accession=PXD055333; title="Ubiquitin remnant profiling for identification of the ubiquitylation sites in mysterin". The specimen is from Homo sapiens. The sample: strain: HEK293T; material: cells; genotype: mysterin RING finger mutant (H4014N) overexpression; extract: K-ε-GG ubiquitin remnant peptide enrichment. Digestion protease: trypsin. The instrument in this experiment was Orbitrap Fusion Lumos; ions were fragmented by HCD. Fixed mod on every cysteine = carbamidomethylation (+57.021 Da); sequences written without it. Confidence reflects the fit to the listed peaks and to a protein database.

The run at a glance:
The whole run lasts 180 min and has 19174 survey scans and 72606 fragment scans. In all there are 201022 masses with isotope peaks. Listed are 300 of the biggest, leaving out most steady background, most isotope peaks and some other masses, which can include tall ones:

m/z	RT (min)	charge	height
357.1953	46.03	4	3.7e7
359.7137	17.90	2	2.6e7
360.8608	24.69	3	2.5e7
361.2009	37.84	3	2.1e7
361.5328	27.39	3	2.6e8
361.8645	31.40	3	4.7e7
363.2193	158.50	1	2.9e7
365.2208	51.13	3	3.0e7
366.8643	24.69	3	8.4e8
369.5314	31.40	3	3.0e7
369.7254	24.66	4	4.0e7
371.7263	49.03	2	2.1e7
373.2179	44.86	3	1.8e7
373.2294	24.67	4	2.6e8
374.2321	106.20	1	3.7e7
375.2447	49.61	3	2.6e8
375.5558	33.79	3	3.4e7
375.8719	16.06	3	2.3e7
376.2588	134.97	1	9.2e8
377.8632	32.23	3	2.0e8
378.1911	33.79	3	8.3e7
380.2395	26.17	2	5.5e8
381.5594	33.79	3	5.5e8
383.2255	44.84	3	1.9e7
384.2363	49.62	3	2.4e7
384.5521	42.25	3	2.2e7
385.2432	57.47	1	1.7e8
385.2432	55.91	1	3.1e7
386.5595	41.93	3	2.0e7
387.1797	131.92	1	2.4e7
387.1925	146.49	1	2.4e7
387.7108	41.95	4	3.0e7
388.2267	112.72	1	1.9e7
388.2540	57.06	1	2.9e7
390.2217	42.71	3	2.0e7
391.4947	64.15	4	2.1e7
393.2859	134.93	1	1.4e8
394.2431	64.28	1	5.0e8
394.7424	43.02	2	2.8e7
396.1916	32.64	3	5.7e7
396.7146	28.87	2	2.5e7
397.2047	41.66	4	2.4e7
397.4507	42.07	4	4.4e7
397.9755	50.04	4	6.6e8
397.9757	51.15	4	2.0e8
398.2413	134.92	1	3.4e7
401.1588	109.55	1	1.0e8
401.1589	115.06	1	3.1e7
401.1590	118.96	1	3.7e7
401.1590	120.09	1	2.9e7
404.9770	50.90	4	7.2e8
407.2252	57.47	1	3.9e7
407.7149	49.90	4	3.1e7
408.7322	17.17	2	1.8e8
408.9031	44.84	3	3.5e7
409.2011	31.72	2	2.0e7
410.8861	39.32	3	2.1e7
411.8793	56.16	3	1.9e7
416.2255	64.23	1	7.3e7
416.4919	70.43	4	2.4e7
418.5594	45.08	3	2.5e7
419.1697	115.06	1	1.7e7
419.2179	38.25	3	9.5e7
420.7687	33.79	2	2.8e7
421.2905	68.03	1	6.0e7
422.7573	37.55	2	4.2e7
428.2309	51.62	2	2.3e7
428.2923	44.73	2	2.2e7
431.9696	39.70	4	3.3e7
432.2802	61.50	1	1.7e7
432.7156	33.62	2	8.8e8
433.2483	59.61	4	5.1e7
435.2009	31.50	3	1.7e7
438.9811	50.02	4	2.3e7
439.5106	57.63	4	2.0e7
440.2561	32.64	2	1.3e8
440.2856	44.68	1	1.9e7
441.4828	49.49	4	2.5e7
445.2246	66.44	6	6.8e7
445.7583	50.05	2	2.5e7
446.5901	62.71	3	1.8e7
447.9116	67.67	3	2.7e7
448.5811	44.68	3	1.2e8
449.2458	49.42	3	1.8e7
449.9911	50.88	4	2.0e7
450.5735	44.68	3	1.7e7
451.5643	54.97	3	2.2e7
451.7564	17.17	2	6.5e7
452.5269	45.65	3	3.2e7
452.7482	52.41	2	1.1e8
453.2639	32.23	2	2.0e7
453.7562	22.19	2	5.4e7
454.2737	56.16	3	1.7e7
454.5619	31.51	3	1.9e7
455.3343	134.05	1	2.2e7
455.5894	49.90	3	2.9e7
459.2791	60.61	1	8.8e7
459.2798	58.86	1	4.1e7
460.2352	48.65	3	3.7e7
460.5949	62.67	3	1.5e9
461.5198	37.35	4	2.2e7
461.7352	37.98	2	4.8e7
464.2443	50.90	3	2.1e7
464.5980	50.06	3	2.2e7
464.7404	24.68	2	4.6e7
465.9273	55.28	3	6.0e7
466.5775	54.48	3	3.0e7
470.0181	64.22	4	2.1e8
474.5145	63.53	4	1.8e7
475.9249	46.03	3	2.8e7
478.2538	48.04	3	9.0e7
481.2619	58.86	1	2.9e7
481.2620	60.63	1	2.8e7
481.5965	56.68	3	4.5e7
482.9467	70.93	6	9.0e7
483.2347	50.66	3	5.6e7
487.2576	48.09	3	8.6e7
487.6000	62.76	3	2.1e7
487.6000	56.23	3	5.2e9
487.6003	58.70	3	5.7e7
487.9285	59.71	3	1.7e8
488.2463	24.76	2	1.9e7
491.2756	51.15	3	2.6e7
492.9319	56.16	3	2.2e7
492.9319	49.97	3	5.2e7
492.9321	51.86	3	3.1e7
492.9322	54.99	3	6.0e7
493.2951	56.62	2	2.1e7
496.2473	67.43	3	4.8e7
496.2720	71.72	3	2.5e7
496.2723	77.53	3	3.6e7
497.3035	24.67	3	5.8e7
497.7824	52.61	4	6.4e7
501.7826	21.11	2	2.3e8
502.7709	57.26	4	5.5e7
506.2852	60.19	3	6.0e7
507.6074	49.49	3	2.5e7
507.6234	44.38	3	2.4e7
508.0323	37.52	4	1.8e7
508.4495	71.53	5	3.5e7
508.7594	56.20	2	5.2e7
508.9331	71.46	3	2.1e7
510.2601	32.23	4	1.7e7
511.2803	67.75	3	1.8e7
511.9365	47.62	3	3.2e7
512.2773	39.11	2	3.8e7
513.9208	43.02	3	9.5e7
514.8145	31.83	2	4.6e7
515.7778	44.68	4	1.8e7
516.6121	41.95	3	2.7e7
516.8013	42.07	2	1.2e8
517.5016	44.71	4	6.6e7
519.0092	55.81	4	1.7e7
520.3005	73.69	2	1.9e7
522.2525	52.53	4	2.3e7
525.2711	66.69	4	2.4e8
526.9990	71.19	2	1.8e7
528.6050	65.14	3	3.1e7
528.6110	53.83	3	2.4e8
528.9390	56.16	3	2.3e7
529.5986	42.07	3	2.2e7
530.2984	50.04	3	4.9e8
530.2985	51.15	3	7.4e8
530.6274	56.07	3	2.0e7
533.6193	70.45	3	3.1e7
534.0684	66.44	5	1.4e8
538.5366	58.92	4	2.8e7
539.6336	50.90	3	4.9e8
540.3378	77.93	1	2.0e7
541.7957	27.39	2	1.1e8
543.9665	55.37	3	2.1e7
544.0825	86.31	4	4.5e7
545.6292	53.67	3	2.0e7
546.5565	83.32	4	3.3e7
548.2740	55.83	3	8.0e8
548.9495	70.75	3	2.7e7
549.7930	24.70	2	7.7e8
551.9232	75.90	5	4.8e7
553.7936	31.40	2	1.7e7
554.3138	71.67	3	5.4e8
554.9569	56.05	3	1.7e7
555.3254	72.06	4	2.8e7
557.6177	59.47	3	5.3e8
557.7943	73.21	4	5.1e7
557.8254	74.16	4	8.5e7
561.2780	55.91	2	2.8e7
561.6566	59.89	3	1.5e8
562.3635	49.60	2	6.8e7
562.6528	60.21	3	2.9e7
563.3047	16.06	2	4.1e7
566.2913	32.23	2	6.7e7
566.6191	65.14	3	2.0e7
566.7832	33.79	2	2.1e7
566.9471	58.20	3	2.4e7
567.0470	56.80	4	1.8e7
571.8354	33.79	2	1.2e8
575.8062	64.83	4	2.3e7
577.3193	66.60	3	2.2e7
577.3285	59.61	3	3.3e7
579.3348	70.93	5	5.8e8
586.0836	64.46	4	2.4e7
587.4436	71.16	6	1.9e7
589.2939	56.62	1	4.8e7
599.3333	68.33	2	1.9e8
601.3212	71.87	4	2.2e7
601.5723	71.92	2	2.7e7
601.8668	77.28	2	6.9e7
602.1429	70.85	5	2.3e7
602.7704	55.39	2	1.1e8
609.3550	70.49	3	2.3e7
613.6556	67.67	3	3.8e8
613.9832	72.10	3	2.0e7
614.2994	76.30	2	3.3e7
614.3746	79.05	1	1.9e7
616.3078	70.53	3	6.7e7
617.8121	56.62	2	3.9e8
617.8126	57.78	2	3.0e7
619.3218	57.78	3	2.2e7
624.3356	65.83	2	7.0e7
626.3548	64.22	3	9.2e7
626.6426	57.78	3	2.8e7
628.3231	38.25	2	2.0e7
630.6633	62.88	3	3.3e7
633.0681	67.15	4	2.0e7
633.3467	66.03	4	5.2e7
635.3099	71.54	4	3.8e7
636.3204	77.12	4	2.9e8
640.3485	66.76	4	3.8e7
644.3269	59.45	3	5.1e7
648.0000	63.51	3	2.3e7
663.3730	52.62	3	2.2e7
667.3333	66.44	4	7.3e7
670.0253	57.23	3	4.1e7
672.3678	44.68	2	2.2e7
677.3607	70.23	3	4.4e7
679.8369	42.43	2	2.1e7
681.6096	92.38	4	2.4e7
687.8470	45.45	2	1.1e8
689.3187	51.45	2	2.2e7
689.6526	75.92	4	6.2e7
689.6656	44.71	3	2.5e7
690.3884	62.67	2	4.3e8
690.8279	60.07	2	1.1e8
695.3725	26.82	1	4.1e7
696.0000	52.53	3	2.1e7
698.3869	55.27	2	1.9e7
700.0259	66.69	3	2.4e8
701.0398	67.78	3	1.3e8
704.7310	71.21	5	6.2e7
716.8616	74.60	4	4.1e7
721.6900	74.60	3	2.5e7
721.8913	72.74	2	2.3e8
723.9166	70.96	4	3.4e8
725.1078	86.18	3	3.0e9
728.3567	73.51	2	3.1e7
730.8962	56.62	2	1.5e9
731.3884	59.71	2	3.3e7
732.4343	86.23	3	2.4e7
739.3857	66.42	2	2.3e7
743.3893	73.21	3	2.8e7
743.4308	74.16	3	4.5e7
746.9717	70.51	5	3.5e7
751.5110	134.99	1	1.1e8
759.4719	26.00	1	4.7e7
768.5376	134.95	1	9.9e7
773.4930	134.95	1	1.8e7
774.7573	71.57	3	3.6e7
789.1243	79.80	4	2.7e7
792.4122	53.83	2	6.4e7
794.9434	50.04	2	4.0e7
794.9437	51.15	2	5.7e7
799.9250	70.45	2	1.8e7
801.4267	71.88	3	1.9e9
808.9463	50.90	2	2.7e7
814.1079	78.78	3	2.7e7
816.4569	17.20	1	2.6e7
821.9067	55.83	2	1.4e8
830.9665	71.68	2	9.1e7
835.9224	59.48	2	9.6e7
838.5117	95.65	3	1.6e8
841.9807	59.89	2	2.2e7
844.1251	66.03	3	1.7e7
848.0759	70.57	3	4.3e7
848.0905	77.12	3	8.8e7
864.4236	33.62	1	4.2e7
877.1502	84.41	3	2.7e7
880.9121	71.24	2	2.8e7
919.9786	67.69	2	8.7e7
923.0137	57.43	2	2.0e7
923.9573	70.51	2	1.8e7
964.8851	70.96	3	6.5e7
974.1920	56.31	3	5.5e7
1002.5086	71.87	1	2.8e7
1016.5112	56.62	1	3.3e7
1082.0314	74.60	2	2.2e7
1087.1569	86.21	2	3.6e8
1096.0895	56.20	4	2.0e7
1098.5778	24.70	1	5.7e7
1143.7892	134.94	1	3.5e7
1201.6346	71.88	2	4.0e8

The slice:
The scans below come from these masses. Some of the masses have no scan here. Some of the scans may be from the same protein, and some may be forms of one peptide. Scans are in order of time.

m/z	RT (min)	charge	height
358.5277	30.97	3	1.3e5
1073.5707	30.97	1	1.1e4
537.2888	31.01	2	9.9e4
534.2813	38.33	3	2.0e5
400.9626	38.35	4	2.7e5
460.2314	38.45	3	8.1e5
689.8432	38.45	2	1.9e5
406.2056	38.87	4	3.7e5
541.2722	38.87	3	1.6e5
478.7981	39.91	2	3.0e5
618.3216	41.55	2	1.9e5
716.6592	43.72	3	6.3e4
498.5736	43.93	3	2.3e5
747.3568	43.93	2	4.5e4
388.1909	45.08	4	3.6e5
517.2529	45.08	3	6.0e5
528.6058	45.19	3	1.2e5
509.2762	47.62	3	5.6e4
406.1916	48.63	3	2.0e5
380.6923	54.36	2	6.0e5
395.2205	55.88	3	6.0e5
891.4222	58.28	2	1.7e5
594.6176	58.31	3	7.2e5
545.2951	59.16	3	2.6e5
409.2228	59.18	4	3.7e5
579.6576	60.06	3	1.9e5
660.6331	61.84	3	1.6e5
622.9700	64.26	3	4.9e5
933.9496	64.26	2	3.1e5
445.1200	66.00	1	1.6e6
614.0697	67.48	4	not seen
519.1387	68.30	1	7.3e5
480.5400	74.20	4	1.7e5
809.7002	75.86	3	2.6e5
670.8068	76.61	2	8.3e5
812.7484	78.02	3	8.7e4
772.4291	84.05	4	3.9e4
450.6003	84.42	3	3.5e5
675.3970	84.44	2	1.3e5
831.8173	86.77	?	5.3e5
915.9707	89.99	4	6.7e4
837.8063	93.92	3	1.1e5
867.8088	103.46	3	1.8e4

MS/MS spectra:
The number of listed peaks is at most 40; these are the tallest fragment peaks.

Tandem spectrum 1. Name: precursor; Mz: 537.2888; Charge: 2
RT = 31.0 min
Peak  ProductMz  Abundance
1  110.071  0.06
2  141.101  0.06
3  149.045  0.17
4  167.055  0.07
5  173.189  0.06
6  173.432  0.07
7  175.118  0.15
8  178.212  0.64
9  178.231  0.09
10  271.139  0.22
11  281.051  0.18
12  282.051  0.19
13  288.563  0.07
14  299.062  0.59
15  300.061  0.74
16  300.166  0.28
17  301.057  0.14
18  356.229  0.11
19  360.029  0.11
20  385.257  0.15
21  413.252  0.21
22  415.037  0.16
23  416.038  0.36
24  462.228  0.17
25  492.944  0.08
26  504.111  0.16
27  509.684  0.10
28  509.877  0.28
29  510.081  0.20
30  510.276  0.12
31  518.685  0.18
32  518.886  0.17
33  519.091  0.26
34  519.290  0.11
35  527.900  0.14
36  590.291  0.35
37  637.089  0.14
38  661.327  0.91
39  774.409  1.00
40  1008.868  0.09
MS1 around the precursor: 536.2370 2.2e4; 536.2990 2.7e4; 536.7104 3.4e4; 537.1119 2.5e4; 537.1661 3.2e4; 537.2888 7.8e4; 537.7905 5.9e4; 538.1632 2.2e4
Assigned peaks: 175.118 [y1 +R] | 462.228 [y4 +ATD] | 590.291 [y5 +Q] | 661.327 [y6 +A] | 774.409 [y7 +I] | 300.166 [b2 +GK[+114.0429]] | 413.252 [b3 +I] | 385.257 [a3] | 271.139 [int(AQA)]
Candidate: GK[+114.0429]IAQATDR (0.99)
Protein: Putative E3 ubiquitin-protein ligase UBR7 (UBR7, Q8N806)

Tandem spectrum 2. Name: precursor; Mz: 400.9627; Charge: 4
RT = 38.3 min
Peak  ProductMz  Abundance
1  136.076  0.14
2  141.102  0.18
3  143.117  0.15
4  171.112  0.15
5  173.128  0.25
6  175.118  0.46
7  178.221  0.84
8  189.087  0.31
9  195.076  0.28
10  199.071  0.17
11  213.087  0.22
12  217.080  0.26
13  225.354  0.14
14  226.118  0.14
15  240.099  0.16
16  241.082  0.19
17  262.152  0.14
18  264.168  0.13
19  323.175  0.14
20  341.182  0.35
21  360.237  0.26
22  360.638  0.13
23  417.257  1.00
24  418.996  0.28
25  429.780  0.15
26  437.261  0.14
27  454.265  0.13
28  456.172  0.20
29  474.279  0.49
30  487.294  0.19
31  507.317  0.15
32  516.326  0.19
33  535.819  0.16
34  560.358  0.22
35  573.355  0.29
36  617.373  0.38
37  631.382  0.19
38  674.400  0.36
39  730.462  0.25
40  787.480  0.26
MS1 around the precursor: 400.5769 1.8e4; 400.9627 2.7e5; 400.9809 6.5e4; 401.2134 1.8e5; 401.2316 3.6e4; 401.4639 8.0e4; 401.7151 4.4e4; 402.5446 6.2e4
Assigned peaks: 175.118 [y1 +R] | 417.257 [y2 +K[+114.0429]] | 474.279 [y3 +G] | 573.355 [y4 +V] | 674.400 [y5 +T] | 787.480 [y6 +L] | 240.099 [b2-H2O] | 241.082 [b2-NH3] | 456.172 [b4-H2O] | 341.182 [int(PDK)] | 454.265 [int(PDKL)]
Candidate: QESEPDKLTVGK[+114.0429]R (0.99)
Protein: Zinc finger MYM-type protein 4 (ZMYM4, Q5VZL5)

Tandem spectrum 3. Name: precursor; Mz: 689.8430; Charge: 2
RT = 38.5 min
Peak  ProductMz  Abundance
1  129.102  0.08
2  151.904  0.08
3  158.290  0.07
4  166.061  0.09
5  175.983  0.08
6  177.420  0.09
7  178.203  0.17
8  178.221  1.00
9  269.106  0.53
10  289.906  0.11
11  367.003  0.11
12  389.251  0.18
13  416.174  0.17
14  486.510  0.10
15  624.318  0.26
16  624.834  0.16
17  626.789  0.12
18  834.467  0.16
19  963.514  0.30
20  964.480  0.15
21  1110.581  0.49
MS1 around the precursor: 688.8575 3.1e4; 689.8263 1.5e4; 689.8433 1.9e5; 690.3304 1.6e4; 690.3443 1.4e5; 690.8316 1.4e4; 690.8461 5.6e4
Assigned peaks: 389.251 [y2 +K[+114.0429]K] | 834.467 [y7] | 963.514 [y8 +E] | 1110.581 [y9 +F] | 624.318 [y10^2 +H] | 269.106 [b2 +MH] | 416.174 [b3 +F] | 129.102 [y1-H2O]
Candidate: MHFESGSTLK[+114.0429]K (0.95)
Protein: Ubiquitin carboxyl-terminal hydrolase isozyme L3 (UCHL3, P15374)

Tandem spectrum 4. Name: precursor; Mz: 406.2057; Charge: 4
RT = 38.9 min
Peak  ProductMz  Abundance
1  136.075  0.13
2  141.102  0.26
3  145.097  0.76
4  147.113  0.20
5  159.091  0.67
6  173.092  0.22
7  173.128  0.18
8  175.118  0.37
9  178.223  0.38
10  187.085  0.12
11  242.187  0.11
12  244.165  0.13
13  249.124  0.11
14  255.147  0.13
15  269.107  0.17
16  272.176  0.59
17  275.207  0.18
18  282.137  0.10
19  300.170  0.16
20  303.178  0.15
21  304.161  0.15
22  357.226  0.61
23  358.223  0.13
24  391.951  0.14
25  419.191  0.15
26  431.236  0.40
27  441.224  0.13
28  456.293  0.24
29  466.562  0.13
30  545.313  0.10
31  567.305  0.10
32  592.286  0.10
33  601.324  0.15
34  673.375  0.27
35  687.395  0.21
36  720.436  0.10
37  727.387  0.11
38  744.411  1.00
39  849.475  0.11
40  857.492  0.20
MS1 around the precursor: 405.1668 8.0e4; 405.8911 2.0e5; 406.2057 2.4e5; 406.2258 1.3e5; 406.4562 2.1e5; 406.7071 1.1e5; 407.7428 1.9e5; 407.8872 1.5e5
Assigned peaks: 147.113 [y1 +K] | 275.207 [y2 +K] | 720.436 [y7] | 849.475 [y8 +E] | 567.305 [y10^2 +HF]
Candidate: DK[+114.0429]MHFESGSTLKK (0.90)
Protein: Ubiquitin carboxyl-terminal hydrolase isozyme L3 (UCHL3, P15374)

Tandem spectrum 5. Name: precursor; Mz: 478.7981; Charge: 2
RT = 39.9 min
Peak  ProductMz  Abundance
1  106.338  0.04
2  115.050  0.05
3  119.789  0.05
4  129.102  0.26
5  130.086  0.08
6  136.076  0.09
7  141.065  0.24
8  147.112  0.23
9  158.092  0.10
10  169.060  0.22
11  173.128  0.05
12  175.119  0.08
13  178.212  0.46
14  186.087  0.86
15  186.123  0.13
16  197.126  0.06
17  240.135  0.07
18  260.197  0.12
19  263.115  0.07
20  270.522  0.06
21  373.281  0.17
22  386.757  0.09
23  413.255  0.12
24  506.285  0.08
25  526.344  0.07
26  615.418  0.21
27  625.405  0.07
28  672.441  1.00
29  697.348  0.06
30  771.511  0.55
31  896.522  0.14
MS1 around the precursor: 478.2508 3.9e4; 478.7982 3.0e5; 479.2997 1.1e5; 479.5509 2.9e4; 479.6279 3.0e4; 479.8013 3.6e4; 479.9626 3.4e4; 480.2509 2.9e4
Assigned peaks: 147.112 [y1 +K] | 260.197 [y2 +L] | 373.281 [y3 +L] | 615.418 [y4 +K[+114.0429]] | 672.441 [y5 +G] | 771.511 [y6 +V] | 186.087 [b2 +AN] | 129.102 [y1-H2O] | 130.086 [y1-NH3] | 169.060 [b2-NH3] | 158.092 [a2]
Candidate: ANVGK[+114.0429]LLK (0.99)
Protein: Eukaryotic translation initiation factor 3 subunit K (EIF3K, Q9UBQ5)

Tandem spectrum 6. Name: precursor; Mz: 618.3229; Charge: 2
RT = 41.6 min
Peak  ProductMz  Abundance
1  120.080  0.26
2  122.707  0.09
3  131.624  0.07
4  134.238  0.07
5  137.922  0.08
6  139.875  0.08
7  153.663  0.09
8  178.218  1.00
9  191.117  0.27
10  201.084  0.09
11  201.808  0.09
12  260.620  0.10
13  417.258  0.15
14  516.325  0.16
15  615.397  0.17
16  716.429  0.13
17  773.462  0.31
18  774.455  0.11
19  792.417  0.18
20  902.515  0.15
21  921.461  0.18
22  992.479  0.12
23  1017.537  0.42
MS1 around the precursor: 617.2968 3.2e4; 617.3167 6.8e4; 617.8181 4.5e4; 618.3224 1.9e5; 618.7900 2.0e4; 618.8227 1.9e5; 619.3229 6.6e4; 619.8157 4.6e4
Assigned peaks: 417.258 [y2 +K[+114.0429]R] | 516.325 [y3 +V] | 615.397 [y4 +V] | 716.429 [y5 +T] | 773.462 [y6 +G] | 902.515 [y7 +E] | 1017.537 [y8 +D] | 191.117 [a2] | 120.080 [immonium F]
Candidate: FADEGTVVK[+114.0429]R (0.99)
Protein: Putative E3 ubiquitin-protein ligase UBR7 (UBR7, Q8N806)

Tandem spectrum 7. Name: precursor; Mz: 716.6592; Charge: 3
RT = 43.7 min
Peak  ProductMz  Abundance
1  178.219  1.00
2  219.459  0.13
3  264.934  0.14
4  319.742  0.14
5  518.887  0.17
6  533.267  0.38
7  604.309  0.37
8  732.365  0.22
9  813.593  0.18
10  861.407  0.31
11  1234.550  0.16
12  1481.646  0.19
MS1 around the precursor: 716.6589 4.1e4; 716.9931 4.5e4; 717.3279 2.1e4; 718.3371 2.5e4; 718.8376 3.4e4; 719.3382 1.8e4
Assigned peaks: 533.267 [y5] | 604.309 [y6 +A] | 732.365 [y7 +Q] | 861.407 [y8 +E] | 1234.550 [y12]
Candidate: EEQGDLK[+114.0429]CGGVEQASSSPR (0.90)
Protein: Zinc finger MYM-type protein 4 (ZMYM4, Q5VZL5)

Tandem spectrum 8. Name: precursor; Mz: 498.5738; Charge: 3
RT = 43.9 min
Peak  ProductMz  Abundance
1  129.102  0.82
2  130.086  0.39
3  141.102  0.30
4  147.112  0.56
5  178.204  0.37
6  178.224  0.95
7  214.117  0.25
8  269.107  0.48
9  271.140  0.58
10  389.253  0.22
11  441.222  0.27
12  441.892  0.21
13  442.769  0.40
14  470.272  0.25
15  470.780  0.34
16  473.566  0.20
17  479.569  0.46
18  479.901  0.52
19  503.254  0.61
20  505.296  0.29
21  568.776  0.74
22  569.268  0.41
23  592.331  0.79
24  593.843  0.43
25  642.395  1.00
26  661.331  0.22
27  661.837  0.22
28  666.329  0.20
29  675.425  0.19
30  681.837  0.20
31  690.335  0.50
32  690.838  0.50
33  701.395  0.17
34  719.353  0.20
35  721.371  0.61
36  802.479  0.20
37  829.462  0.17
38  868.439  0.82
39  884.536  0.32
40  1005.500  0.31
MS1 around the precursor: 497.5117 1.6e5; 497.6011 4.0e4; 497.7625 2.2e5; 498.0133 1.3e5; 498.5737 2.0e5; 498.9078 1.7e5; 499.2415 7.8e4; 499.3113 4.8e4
Compared with scan 4, the neutral mass is about 128.09 Da lighter. Shared peaks include scan 4's y1. Moved by the same mass, divided by the ion's charge: scan 4's y7 to 592.331 (y6 here), y8 to 721.371 (y7 here), y10^2 to 503.254 (y9^2 here).
Assigned peaks: 147.112 [y1 +K] | 505.296 [y5] | 592.331 [y6 +S] | 721.371 [y7 +E] | 868.439 [y8 +F] | 1005.500 [y9 +H] | 503.254 [y9^2] | 568.776 [y10^2 +M] | 129.102 [y1-H2O] | 130.086 [y1-NH3]
Candidate: DK[+114.0429]MHFESGSTLK (0.99)
Protein: Ubiquitin carboxyl-terminal hydrolase isozyme L3 (UCHL3, P15374)

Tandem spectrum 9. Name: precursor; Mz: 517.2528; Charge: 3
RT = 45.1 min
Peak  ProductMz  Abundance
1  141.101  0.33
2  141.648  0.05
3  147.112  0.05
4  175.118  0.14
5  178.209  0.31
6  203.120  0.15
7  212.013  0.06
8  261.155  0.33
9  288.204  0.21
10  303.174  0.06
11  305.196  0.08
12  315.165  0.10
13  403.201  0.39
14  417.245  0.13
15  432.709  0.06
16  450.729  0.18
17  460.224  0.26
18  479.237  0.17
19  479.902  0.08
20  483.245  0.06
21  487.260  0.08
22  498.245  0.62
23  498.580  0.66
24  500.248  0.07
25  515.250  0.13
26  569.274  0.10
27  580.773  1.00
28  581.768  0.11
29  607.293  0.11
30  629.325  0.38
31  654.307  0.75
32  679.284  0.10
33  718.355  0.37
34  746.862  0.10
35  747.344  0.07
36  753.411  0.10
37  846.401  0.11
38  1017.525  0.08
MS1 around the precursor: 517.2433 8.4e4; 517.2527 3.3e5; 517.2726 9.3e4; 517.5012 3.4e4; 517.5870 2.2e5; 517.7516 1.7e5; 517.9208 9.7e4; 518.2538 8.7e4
Assigned peaks: 175.118 [y1 +R] | 288.204 [y2 +L] | 417.245 [y3 +E] | 629.325 [y5 +PD] | 315.165 [y5^2] | 450.729 [y7^2 +RD] | 515.250 [y8^2 +E] | 580.773 [y9^2 +M] | 654.307 [y10^2 +F]
Candidate: K[+114.0429]FMERDPDELR (0.99)
Protein: Ubiquitin carboxyl-terminal hydrolase isozyme L3 (UCHL3, P15374)

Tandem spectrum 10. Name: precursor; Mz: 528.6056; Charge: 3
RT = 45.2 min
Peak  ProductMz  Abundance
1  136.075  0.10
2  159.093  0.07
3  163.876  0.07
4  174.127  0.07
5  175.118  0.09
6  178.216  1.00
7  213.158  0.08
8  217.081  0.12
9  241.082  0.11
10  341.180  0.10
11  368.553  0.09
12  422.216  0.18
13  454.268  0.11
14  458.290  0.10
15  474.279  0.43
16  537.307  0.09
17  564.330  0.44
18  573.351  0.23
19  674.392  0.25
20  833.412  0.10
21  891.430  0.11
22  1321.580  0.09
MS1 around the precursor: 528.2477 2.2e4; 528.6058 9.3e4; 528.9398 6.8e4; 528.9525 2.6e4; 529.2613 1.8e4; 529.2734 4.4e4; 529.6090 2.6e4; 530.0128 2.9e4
Against scan 2, this peptide measures about 17.03 Da lighter. Recurring here: that scan's y1, y3, y4 and y5.
Assigned peaks: 175.118 [y1 +R] | 474.279 [y3 +GK[+114.0429]] | 573.351 [y4 +V] | 674.392 [y5 +T] | 458.290 [y7^2 +KL] | 564.330 [y9^2 +PD] | 241.082 [b2 +[-17.0265]-QE] | 217.081 [int(ES)] | 341.180 [int(PDK)] | 454.268 [int(PDKL)]
Candidate: [-17.0265]-QESEPDKLTVGK[+114.0429]R (0.99)
Protein: Zinc finger MYM-type protein 4 (ZMYM4, Q5VZL5)

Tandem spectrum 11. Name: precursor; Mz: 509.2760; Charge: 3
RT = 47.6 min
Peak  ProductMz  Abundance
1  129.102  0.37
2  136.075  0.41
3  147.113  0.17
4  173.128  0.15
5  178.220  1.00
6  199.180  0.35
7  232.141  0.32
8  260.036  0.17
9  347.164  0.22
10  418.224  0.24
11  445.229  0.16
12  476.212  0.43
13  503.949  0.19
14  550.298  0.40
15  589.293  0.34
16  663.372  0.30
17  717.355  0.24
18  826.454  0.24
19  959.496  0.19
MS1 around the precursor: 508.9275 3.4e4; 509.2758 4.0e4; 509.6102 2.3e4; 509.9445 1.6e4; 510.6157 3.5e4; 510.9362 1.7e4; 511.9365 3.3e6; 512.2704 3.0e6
Assigned peaks: none made
Candidate: no reliable match

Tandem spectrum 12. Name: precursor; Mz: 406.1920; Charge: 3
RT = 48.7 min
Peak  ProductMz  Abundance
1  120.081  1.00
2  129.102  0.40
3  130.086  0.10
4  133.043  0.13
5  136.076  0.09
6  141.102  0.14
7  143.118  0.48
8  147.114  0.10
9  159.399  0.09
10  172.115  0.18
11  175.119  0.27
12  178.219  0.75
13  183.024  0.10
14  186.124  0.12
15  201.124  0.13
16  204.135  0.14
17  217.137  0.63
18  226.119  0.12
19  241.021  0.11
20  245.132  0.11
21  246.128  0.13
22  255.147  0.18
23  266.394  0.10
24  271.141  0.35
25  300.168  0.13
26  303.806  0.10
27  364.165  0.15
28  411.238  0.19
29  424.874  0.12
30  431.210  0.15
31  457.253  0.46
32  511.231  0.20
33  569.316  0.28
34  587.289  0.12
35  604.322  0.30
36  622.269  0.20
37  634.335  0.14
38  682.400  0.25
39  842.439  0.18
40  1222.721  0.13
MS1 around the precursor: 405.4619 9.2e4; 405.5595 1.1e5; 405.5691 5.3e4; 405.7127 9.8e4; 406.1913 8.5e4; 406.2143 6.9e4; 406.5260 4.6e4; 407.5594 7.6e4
Assigned peaks: 147.114 [y1 +K] | 204.135 [y2 +G] | 364.165 [y3 +C] | 511.231 [y4 +F] | 300.168 [b2 +GK[+114.0429]] | 431.210 [b3 +M] | 129.102 [y1-H2O] | 130.086 [y1-NH3] | 186.124 [y2-H2O] | 622.269 [y5-NH3] | 120.081 [immonium F] | 133.043 [immonium C(cam)]
Candidate: GK[+114.0429]MFQFCGK (0.99)
Protein: Zinc finger MYM-type protein 4 (ZMYM4, Q5VZL5)

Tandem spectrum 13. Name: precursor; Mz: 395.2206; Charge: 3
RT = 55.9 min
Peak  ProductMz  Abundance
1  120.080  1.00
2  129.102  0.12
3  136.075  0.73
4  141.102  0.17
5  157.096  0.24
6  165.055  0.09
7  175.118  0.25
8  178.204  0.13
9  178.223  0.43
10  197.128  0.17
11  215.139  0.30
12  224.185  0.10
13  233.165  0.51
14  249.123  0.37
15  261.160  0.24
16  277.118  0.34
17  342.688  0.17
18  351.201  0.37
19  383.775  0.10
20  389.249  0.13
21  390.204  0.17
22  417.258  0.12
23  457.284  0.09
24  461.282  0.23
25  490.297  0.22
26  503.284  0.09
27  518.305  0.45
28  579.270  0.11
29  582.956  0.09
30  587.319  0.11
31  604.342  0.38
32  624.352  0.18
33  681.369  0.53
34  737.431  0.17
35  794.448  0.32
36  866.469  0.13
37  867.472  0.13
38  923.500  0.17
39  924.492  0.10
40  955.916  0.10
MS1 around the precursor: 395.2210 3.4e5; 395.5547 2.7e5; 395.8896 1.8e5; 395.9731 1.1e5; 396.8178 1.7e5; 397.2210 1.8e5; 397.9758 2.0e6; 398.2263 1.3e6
Assigned peaks: 175.118 [y1 +R] | 417.258 [y2 +K[+114.0429]] | 518.305 [y3 +T] | 681.369 [y4 +Y] | 794.448 [y5 +L] | 923.500 [y6 +E] | 261.160 [b2 +LF] | 390.204 [b3 +E] | 503.284 [b4 +L] | 233.165 [a2] | 249.123 [int(FE-CO)] | 277.118 [int(FE)] | 120.080 [immonium F] | 136.075 [immonium Y]
Candidate: LFELYTK[+114.0429]R (0.99)
Protein: Putative E3 ubiquitin-protein ligase UBR7 (UBR7, Q8N806)

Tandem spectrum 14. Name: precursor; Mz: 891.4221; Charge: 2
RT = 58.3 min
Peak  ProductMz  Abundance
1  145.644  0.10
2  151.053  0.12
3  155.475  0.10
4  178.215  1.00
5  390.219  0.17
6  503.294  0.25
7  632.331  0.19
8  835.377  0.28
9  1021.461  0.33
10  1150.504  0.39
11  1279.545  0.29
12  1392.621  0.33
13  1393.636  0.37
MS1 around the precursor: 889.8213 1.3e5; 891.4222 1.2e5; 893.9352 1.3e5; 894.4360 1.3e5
Assigned peaks: 835.377 [y7] | 1021.461 [y9 +SV] | 1150.504 [y10 +E] | 1279.545 [y11 +E] | 1392.621 [y12 +L] | 390.219 [b2 +K[+114.0429]F] | 503.294 [b3 +L] | 632.331 [b4 +E] | 1393.636 [y12 iso1]
Candidate: K[+114.0429]FLEESVSMSPEER (0.90)
Protein: Ubiquitin carboxyl-terminal hydrolase isozyme L3 (UCHL3, P15374)

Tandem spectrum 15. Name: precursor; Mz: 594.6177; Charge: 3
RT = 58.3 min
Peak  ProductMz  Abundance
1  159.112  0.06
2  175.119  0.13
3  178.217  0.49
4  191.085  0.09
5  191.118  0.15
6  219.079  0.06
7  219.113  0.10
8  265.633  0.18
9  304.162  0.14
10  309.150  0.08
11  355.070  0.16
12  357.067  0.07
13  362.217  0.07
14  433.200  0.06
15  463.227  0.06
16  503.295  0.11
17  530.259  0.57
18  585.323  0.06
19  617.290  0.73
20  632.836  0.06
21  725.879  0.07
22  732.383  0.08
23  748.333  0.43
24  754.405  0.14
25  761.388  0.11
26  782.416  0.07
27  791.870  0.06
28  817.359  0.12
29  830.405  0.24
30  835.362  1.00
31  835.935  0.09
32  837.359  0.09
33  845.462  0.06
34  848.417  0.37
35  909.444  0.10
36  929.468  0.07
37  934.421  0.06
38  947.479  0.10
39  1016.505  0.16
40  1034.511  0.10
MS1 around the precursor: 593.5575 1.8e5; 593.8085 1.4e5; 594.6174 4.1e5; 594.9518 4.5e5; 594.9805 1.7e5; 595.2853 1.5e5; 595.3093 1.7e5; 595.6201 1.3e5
Assigned peaks: 175.119 [y1 +R] | 304.162 [y2 +E] | 433.200 [y3 +E] | 530.259 [y4 +P] | 265.633 [y4^2] | 617.290 [y5 +S] | 309.150 [y5^2] | 748.333 [y6 +M] | 835.362 [y7 +S] | 934.421 [y8 +V] | 503.295 [b3 +K[+114.0429]FL] | 761.388 [b5 +EE] | 848.417 [b6 +S] | 947.479 [b7 +V] | 1034.511 [b8 +S] | 817.359 [y7-H2O] | 830.405 [b6-H2O] | 929.468 [b7-H2O] | 1016.505 [b8-H2O] | 362.217 [a2] | 191.085 [int(SM-CO)] | 219.079 [int(SM)]
Candidate: K[+114.0429]FLEESVSMSPEER (0.99)
Protein: Ubiquitin carboxyl-terminal hydrolase isozyme L3 (UCHL3, P15374)

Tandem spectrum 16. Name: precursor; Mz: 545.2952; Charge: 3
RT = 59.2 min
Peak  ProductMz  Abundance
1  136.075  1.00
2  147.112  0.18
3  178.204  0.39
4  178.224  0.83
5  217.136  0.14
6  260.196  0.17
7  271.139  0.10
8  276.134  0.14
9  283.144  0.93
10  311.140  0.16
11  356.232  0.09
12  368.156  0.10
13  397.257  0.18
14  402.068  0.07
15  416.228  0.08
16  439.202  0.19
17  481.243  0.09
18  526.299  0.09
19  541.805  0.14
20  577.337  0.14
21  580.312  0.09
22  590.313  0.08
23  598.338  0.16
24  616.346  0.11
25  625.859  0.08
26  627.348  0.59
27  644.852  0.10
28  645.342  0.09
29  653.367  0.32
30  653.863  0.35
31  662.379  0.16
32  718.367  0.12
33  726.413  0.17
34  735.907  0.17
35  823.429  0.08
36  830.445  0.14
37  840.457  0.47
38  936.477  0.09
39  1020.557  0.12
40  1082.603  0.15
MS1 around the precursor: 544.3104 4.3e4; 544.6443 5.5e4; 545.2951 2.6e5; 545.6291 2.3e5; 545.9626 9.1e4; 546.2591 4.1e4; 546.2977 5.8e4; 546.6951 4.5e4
Assigned peaks: 147.112 [y1 +K] | 260.196 [y2 +L] | 397.257 [y3 +H] | 526.299 [y4 +E] | 627.348 [y5 +T] | 726.413 [y6 +V] | 840.457 [y7 +N] | 1082.603 [y8 +K[+114.0429]] | 541.805 [y8^2] | 598.338 [y9^2 +L] | 662.379 [y10^2 +Q] | 735.907 [y11^2 +F] | 311.140 [b2 +YF] | 439.202 [b3 +Q] | 823.429 [y7-NH3] | 653.367 [y10-H2O^2] | 653.863 [y10-NH3^2] | 283.144 [a2] | 276.134 [int(FQ)] | 356.232 [int(LK[+114.0429])] | 368.156 [int(TEH)] | 481.243 [int(TEHL)] | 136.075 [immonium Y]
Candidate: YFQLK[+114.0429]NVTEHLK (0.99)
Protein: Zinc finger MYM-type protein 4 (ZMYM4, Q5VZL5)

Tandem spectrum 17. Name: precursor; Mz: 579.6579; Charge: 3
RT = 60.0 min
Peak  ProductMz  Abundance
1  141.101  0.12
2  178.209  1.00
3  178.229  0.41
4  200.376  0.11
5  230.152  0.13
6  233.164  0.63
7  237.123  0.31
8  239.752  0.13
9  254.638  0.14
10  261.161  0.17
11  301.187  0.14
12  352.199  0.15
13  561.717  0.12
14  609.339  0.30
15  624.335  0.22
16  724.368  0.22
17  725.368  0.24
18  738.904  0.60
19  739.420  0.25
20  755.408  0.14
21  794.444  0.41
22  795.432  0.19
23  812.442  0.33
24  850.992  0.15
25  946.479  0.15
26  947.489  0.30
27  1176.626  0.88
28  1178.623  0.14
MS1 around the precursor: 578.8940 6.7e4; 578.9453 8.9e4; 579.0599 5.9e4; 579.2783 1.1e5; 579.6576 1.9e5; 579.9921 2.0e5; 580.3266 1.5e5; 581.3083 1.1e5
Assigned peaks: 609.339 [y4] | 724.368 [y5 +D] | 1176.626 [y9] | 738.904 [y12^2 +ATK] | 812.442 [y13^2 +F] | 261.161 [b2 +LF] | 233.164 [a2] | 301.187 [int(ATK)]
Candidate: LFATKPELLDYK[+114.0429]GK (0.90)
Protein: Zinc finger MYM-type protein 4 (ZMYM4, Q5VZL5)

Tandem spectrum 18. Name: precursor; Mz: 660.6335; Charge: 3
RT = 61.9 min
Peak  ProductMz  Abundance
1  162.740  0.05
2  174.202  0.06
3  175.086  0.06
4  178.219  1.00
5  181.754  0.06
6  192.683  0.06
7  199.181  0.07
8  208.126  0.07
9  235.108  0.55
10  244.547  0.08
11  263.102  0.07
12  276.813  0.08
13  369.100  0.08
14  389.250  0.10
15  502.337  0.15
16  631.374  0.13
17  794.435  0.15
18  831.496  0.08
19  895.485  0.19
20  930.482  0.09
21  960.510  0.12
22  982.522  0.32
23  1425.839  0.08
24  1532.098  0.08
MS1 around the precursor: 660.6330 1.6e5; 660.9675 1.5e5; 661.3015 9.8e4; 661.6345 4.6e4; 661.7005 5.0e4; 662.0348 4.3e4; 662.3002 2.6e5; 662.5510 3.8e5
Assigned peaks: 389.250 [y2 +K[+114.0429]K] | 502.337 [y3 +L] | 631.374 [y4 +E] | 794.435 [y5 +Y] | 895.485 [y6 +T] | 982.522 [y7 +S] | 263.102 [b2 +DF] | 235.108 [a2]
Candidate: DFCSQSCLSTYELK[+114.0429]K (0.95)
Protein: Zinc finger MYM-type protein 4 (ZMYM4, Q5VZL5)

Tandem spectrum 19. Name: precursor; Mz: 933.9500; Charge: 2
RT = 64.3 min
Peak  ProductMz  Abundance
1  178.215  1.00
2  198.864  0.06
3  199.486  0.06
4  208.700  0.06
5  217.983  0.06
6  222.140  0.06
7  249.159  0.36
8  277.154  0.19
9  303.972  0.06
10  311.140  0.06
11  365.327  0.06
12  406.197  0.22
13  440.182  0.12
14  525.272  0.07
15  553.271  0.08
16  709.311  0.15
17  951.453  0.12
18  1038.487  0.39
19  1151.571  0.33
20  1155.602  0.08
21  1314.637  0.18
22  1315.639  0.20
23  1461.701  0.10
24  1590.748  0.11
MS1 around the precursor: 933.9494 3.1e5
Assigned peaks: 709.311 [y6] | 951.453 [y7 +K[+114.0429]] | 1038.487 [y8 +S] | 1151.571 [y9 +L] | 1314.637 [y10 +Y] | 1461.701 [y11 +F] | 1590.748 [y12 +E] | 277.154 [b2 +LY] | 406.197 [b3 +E] | 553.271 [b4 +F] | 249.159 [a2] | 525.272 [a4] | 311.140 [int(FY)] | 440.182 [int(YEF)] | 1315.639 [y10 iso1]
Candidate: LYEFYLSK[+114.0429]CSESVK (0.99)
Protein: Zinc finger MYM-type protein 4 (ZMYM4, Q5VZL5)

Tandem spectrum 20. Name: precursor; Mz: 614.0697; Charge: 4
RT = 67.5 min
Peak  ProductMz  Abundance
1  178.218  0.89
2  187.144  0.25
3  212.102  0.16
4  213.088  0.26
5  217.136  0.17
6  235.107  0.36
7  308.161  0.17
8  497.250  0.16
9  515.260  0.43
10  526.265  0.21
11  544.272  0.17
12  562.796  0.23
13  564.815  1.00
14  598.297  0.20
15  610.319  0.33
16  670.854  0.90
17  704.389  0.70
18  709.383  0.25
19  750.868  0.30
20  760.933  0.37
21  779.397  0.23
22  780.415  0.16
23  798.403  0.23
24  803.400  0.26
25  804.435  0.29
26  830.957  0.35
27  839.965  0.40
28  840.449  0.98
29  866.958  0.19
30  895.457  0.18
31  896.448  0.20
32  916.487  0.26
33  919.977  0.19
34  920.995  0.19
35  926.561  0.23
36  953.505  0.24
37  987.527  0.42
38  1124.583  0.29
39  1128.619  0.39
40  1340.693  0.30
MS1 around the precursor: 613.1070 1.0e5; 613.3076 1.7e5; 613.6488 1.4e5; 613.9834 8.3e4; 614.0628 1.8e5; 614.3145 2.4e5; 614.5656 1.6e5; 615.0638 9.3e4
Assigned peaks: 803.400 [y6] | 916.487 [y7 +I] | 987.527 [y8 +A] | 1124.583 [y9 +H] | 562.796 [y9^2] | 704.389 [y12^2 +GLI] | 760.933 [y13^2 +I] | 839.965 [y15^2 +GT] | 919.977 [y16^2 +C] | 544.272 [b5] | 830.957 [y15-H2O^2] | 212.102 [b2-H2O] | 213.088 [b2-NH3] | 526.265 [b5-H2O]
Candidate: QTISNACGTIGLIHAIANNK[+114.0429]DK (0.80) / QTISNACGTIGLIHAIANNKDK[+114.0429] (0.10)
Too few site-determining ions to place the modification firmly.
Protein: Ubiquitin carboxyl-terminal hydrolase isozyme L3 (UCHL3, P15374)

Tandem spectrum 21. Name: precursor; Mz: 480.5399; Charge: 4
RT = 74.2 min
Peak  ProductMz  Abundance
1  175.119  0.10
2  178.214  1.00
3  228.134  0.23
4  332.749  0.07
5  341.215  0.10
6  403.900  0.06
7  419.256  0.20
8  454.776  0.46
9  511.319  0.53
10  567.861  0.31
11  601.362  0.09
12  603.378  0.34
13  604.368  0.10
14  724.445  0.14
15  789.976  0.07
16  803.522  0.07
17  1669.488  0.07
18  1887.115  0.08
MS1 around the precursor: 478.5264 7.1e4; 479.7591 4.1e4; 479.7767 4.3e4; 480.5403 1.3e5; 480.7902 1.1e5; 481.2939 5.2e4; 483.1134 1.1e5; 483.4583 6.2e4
Assigned peaks: 175.119 [y1 +R] | 419.256 [y8^2] | 454.776 [y9^2 +A] | 511.319 [y10^2 +L] | 567.861 [y11^2 +L] | 603.378 [y12^2 +A] | 724.445 [y13^2 +K[+114.0429]] | 789.976 [y14^2 +M] | 228.134 [b2 +VQ] | 341.215 [b3 +L]
Candidate: VQLMK[+114.0429]ALLAGPLRPAAR (0.99)
Protein: Retrotransposon Gag-like protein 8A (RTL8A, Q9BWD3)

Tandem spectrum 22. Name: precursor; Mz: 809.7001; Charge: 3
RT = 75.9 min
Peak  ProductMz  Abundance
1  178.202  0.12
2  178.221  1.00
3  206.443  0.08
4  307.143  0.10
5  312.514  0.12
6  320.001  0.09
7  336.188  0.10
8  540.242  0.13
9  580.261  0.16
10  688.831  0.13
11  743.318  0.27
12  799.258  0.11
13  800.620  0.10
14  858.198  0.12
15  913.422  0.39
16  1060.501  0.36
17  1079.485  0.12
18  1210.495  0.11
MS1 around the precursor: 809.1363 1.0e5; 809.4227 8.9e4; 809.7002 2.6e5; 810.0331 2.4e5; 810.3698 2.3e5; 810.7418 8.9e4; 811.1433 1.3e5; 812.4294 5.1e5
Assigned peaks: 307.143 [y2 +CK] | 580.261 [y4 +CI] | 743.318 [y5 +Y] | 913.422 [y7 +GL] | 1060.501 [y8 +F]
Candidate: VNSGNK[+114.0429]YNDNFFGLYCICK (0.90)
Protein: Putative E3 ubiquitin-protein ligase UBR7 (UBR7, Q8N806)

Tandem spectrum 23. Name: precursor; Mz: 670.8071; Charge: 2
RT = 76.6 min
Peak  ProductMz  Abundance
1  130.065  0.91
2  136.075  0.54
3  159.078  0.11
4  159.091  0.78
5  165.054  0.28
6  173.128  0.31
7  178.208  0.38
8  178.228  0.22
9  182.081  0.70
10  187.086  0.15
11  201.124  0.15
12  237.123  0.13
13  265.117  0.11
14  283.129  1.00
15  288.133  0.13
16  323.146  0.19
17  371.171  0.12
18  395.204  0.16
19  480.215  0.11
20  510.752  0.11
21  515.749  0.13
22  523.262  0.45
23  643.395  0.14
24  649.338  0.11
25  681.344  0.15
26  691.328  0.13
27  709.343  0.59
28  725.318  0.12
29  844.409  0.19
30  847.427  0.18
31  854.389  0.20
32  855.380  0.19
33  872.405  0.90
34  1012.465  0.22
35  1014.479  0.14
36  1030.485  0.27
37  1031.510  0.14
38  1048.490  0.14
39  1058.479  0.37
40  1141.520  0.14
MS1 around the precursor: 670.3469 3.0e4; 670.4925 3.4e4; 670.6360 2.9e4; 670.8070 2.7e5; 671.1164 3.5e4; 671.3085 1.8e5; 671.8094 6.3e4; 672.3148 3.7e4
Assigned peaks: 182.081 [y1 +Y] | 283.129 [y2 +T] | 201.124 [b2 +SI] | 395.204 [b4 +GH] | 523.262 [b5 +Q] | 709.343 [b6 +W] | 872.405 [b7 +Y] | 1058.479 [b8 +W] | 265.117 [y2-H2O] | 691.328 [b6-H2O] | 854.389 [b7-H2O] | 855.380 [b7-NH3] | 1141.520 [b9-H2O] | 173.128 [a2] | 681.344 [a6] | 844.409 [a7] | 1030.485 [a8] | 288.133 [int(WT)] | 323.146 [int(GHQ)] | 136.075 [immonium Y] | 159.091 [immonium W]
Candidate: SIGHQWYWTY (0.99)
Protein: Cytochrome c oxidase subunit 2 (MT-CO2, P00403)

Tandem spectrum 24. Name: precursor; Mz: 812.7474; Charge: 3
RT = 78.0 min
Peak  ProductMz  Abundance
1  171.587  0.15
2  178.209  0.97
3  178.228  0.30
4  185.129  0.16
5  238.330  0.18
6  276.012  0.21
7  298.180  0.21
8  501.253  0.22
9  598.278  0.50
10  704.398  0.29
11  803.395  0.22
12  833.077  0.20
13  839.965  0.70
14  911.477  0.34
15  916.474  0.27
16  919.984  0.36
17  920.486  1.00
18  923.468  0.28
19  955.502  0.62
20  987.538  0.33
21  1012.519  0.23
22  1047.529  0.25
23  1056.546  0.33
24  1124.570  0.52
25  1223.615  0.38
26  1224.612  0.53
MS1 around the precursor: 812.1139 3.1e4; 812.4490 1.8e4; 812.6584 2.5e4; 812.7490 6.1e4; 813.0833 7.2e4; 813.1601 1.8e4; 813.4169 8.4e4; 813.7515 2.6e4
Assigned peaks: 803.395 [y6] | 916.474 [y7 +I] | 987.538 [y8 +A] | 1124.570 [y9 +H] | 704.398 [y12^2 +GLI] | 839.965 [y15^2 +GTI] | 919.984 [y16^2 +C] | 955.502 [y17^2 +A] | 1012.519 [y18^2 +N] | 598.278 [b6] | 911.477 [y16-NH3^2] | 1047.529 [y19-NH3^2] | 298.180 [a3] | 185.129 [int(AI)]
Candidate: [-17.0265]-QTISNACGTIGLIHAIANNK[+114.0429]DK (0.75) / [-17.0265]-QTISNACGTIGLIHAIANNKDK[+114.0429] (0.15)
Too few site-determining ions to place the modification firmly.
Protein: Ubiquitin carboxyl-terminal hydrolase isozyme L3 (UCHL3, P15374)

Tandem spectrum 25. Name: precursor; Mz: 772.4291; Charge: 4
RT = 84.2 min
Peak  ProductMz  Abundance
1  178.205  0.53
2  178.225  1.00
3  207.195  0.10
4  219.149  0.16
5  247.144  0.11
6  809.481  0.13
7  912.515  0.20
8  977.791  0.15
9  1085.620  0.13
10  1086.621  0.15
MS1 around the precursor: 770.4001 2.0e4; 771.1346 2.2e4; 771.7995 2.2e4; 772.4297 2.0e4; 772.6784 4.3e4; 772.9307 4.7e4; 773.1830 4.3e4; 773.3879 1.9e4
Assigned peaks: 912.515 [y9] | 809.481 [y16^2] | 1085.620 [y21^2] | 247.144 [b2 +VF] | 219.149 [a2]
Candidate: VFIDQNLSPGK[+114.0429]GVVSLVAVHPSTVNPLGK (0.60)
Protein: Transcription factor Dp-1 (TFDP1, Q14186), if the peptide is right

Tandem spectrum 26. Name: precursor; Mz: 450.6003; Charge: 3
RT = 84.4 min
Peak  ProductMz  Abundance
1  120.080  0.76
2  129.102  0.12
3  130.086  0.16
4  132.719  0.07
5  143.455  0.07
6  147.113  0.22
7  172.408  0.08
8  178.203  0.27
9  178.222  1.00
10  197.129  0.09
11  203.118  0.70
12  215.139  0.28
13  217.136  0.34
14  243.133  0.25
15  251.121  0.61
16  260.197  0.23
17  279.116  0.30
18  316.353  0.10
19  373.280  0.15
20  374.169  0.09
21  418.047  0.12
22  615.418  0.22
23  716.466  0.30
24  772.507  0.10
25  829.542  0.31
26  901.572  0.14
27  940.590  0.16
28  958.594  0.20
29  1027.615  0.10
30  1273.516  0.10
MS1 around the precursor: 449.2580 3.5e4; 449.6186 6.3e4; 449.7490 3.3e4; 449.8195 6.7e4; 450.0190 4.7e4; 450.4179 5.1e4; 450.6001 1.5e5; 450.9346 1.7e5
Assigned peaks: 147.113 [y1 +K] | 260.197 [y2 +L] | 373.280 [y3 +L] | 615.418 [y4 +K[+114.0429]] | 716.466 [y5 +T] | 829.542 [y6 +L] | 958.594 [y7 +E] | 279.116 [b2 +FM] | 129.102 [y1-H2O] | 130.086 [y1-NH3] | 940.590 [y7-H2O] | 251.121 [a2] | 197.129 [int(LT-H2O)] | 215.139 [int(LT)] | 243.133 [int(IE)] | 120.080 [immonium F]
Candidate: FMIELTK[+114.0429]LLK (0.99)
Protein: Zinc finger MYM-type protein 4 (ZMYM4, Q5VZL5)

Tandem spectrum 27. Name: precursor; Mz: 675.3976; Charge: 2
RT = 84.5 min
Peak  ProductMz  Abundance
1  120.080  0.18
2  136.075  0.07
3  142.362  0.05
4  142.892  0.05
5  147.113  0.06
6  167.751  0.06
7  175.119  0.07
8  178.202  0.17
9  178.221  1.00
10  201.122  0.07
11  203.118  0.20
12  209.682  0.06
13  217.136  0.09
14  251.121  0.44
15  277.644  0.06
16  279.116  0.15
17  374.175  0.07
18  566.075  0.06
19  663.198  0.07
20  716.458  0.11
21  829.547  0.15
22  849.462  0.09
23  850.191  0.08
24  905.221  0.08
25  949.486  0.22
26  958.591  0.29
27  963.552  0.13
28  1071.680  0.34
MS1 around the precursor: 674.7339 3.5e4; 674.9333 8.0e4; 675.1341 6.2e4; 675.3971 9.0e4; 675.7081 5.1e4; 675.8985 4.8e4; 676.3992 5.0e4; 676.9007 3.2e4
The same neutral mass as scan 26, in a different charge state and at about the same time. The peaks in common include that scan's b2, y1, y5, y6 and y7.
Assigned peaks: 147.113 [y1 +K] | 716.458 [y5] | 829.547 [y6 +L] | 958.591 [y7 +E] | 1071.680 [y8 +I] | 279.116 [b2 +FM] | 251.121 [a2] | 374.175 [int(MIE)] | 120.080 [immonium F]
Candidate: FMIELTK[+114.0429]LLK (0.95)
Protein: Zinc finger MYM-type protein 4 (ZMYM4, Q5VZL5)

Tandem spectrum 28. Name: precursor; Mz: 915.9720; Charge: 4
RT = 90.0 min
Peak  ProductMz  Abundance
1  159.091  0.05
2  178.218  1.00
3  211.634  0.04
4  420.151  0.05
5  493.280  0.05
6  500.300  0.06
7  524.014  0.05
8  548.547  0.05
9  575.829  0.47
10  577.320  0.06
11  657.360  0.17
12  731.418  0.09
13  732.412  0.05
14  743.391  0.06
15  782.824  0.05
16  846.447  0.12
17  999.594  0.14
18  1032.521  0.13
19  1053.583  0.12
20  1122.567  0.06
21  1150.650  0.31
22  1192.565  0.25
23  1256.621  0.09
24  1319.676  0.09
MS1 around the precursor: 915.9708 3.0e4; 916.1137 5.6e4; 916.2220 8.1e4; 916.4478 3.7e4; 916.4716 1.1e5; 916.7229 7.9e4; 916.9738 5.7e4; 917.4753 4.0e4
Assigned peaks: 657.360 [y7] | 1053.583 [y11] | 1150.650 [y12 +P] | 575.829 [y12^2] | 731.418 [b6] | 846.447 [b7 +D] | 1032.521 [b8 +W] | 1192.565 [b9 +C] | 159.091 [immonium W]
Candidate: RSIQFVDWCPTGFK[+114.0429]VGINYQPPTVVPGGDLAK (0.60)
Protein: Tubulin alpha-1B chain (TUBA1B, P68363) (or a close relative), if the peptide is right

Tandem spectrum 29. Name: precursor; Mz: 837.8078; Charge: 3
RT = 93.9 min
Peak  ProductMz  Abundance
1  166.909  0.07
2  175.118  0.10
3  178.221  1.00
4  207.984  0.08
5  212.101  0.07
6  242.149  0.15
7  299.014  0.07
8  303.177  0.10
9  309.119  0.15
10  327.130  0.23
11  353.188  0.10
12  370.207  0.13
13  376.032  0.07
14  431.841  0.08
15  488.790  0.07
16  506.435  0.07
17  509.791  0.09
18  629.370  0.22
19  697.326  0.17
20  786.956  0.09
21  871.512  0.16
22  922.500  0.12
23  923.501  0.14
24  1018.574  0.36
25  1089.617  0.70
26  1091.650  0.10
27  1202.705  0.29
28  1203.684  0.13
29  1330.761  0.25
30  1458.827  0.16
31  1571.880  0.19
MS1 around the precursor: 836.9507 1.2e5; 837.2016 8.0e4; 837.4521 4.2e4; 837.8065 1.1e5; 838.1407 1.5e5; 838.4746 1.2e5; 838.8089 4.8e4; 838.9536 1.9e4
Assigned peaks: 175.118 [y1 +R] | 303.177 [y2 +Q] | 629.370 [y5 +NLV] | 871.512 [y6 +K[+114.0429]] | 1018.574 [y7 +F] | 509.791 [y7^2] | 1089.617 [y8 +A] | 1202.705 [y9 +I] | 1330.761 [y10 +Q] | 1458.827 [y11 +Q] | 1571.880 [y12 +L] | 327.130 [b3-NH3] | 697.326 [b6-NH3] | 922.500 [b8-H2O] | 242.149 [int(QL)] | 370.207 [int(QLQ)] | 923.501 [b8-H2O iso1]
Candidate: QSQLQELILQQIAFK[+114.0429]NLVQR (0.99)
Protein: Transcription factor Dp-1 (TFDP1, Q14186)

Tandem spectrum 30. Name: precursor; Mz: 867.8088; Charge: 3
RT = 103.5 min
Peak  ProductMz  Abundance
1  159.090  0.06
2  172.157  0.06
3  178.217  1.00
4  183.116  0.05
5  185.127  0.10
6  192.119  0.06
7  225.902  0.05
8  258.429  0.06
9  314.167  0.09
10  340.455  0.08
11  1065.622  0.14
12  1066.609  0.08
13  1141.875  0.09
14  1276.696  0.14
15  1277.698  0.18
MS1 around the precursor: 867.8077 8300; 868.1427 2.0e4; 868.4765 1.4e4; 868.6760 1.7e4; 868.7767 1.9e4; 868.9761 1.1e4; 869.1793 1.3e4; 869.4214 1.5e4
Assigned peaks: 1065.622 [y8] | 1276.696 [y10 +PN] | 185.127 [b2 +IA] | 314.167 [b3 +E] | 159.090 [immonium W] | 1277.698 [y10 iso1]
Candidate: IAEIIK[+114.0429]EDLWPNPLQYYLLR (0.60)
Protein: Testis-specific Y-encoded-like protein 1 (TSPYL1, Q9H0U9), if the peptide is right

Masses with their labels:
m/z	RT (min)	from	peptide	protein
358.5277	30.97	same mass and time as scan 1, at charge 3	GK[+114.0429]IAQATDR	UBR7
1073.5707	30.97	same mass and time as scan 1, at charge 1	GK[+114.0429]IAQATDR	UBR7
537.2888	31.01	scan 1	GK[+114.0429]IAQATDR	UBR7
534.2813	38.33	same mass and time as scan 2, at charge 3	QESEPDKLTVGK[+114.0429]R	ZMYM4
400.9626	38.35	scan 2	QESEPDKLTVGK[+114.0429]R	ZMYM4
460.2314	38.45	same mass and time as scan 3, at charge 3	MHFESGSTLK[+114.0429]K	UCHL3
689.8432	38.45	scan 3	MHFESGSTLK[+114.0429]K	UCHL3
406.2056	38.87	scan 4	DK[+114.0429]MHFESGSTLKK	UCHL3
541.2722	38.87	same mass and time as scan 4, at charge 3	DK[+114.0429]MHFESGSTLKK	UCHL3
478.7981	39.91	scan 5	ANVGK[+114.0429]LLK	EIF3K
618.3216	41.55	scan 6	FADEGTVVK[+114.0429]R	UBR7
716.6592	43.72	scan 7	EEQGDLK[+114.0429]CGGVEQASSSPR	ZMYM4
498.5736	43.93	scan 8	DK[+114.0429]MHFESGSTLK	UCHL3
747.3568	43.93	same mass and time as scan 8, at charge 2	DK[+114.0429]MHFESGSTLK	UCHL3
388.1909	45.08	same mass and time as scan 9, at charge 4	K[+114.0429]FMERDPDELR	UCHL3
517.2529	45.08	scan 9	K[+114.0429]FMERDPDELR	UCHL3
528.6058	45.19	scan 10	[-17.0265]-QESEPDKLTVGK[+114.0429]R	ZMYM4
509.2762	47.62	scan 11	unassigned	-
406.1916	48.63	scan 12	GK[+114.0429]MFQFCGK	ZMYM4
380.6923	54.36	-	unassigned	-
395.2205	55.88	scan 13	LFELYTK[+114.0429]R	UBR7
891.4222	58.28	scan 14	K[+114.0429]FLEESVSMSPEER	UCHL3
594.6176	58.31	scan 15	K[+114.0429]FLEESVSMSPEER	UCHL3
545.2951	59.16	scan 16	YFQLK[+114.0429]NVTEHLK	ZMYM4
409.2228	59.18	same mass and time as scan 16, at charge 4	YFQLK[+114.0429]NVTEHLK	ZMYM4
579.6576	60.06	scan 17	LFATKPELLDYK[+114.0429]GK	ZMYM4
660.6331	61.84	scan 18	DFCSQSCLSTYELK[+114.0429]K	ZMYM4
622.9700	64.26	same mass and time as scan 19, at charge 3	LYEFYLSK[+114.0429]CSESVK	ZMYM4
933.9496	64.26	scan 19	LYEFYLSK[+114.0429]CSESVK	ZMYM4
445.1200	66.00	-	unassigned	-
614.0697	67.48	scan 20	QTISNACGTIGLIHAIANNK[+114.0429]DK (site uncertain)	UCHL3
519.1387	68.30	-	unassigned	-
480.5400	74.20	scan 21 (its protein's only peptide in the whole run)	VQLMK[+114.0429]ALLAGPLRPAAR	RTL8A (rests on one peptide)
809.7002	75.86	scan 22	VNSGNK[+114.0429]YNDNFFGLYCICK	UBR7
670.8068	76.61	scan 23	SIGHQWYWTY	MT-CO2
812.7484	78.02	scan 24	[-17.0265]-QTISNACGTIGLIHAIANNK[+114.0429]DK (site uncertain)	UCHL3
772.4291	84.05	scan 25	VFIDQNLSPGK[+114.0429]GVVSLVAVHPSTVNPLGK (uncertain)	TFDP1, if the peptide is right
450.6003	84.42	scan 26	FMIELTK[+114.0429]LLK	ZMYM4
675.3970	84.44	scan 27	FMIELTK[+114.0429]LLK	ZMYM4
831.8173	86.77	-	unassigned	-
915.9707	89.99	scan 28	RSIQFVDWCPTGFK[+114.0429]VGINYQPPTVVPGGDLAK (uncertain)	TUBA1B (or a close relative), if the peptide is right
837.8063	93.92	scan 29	QSQLQELILQQIAFK[+114.0429]NLVQR	TFDP1
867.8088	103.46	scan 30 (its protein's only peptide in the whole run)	IAEIIK[+114.0429]EDLWPNPLQYYLLR (uncertain)	TSPYL1, if the peptide is right (rests on one peptide)

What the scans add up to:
- Scans 1, 6, 13 and 22: 4 peptides of Putative E3 ubiquitin-protein ligase UBR7 (UBR7, Q8N806). These scans cover residues 88-95, 120-138, 345-353 and 390-399 of its 425 residues.
- Scans 2, 7, 10, 12, 16, 17, 18, 19, 26 and 27: 8 peptides of Zinc finger MYM-type protein 4 (ZMYM4, Q5VZL5). These scans cover residues 415-429, 693-713, 1225-1243, 1335-1344, 1390-1401, 1432-1444 and 1472-1485 of its 1548 residues.
- Scans 3, 4, 8, 9, 14, 15, 20 and 24: 6 peptides of Ubiquitin carboxyl-terminal hydrolase isozyme L3 (UCHL3, P15374). These scans cover residues 89-134 and 211-221 of its 230 residues.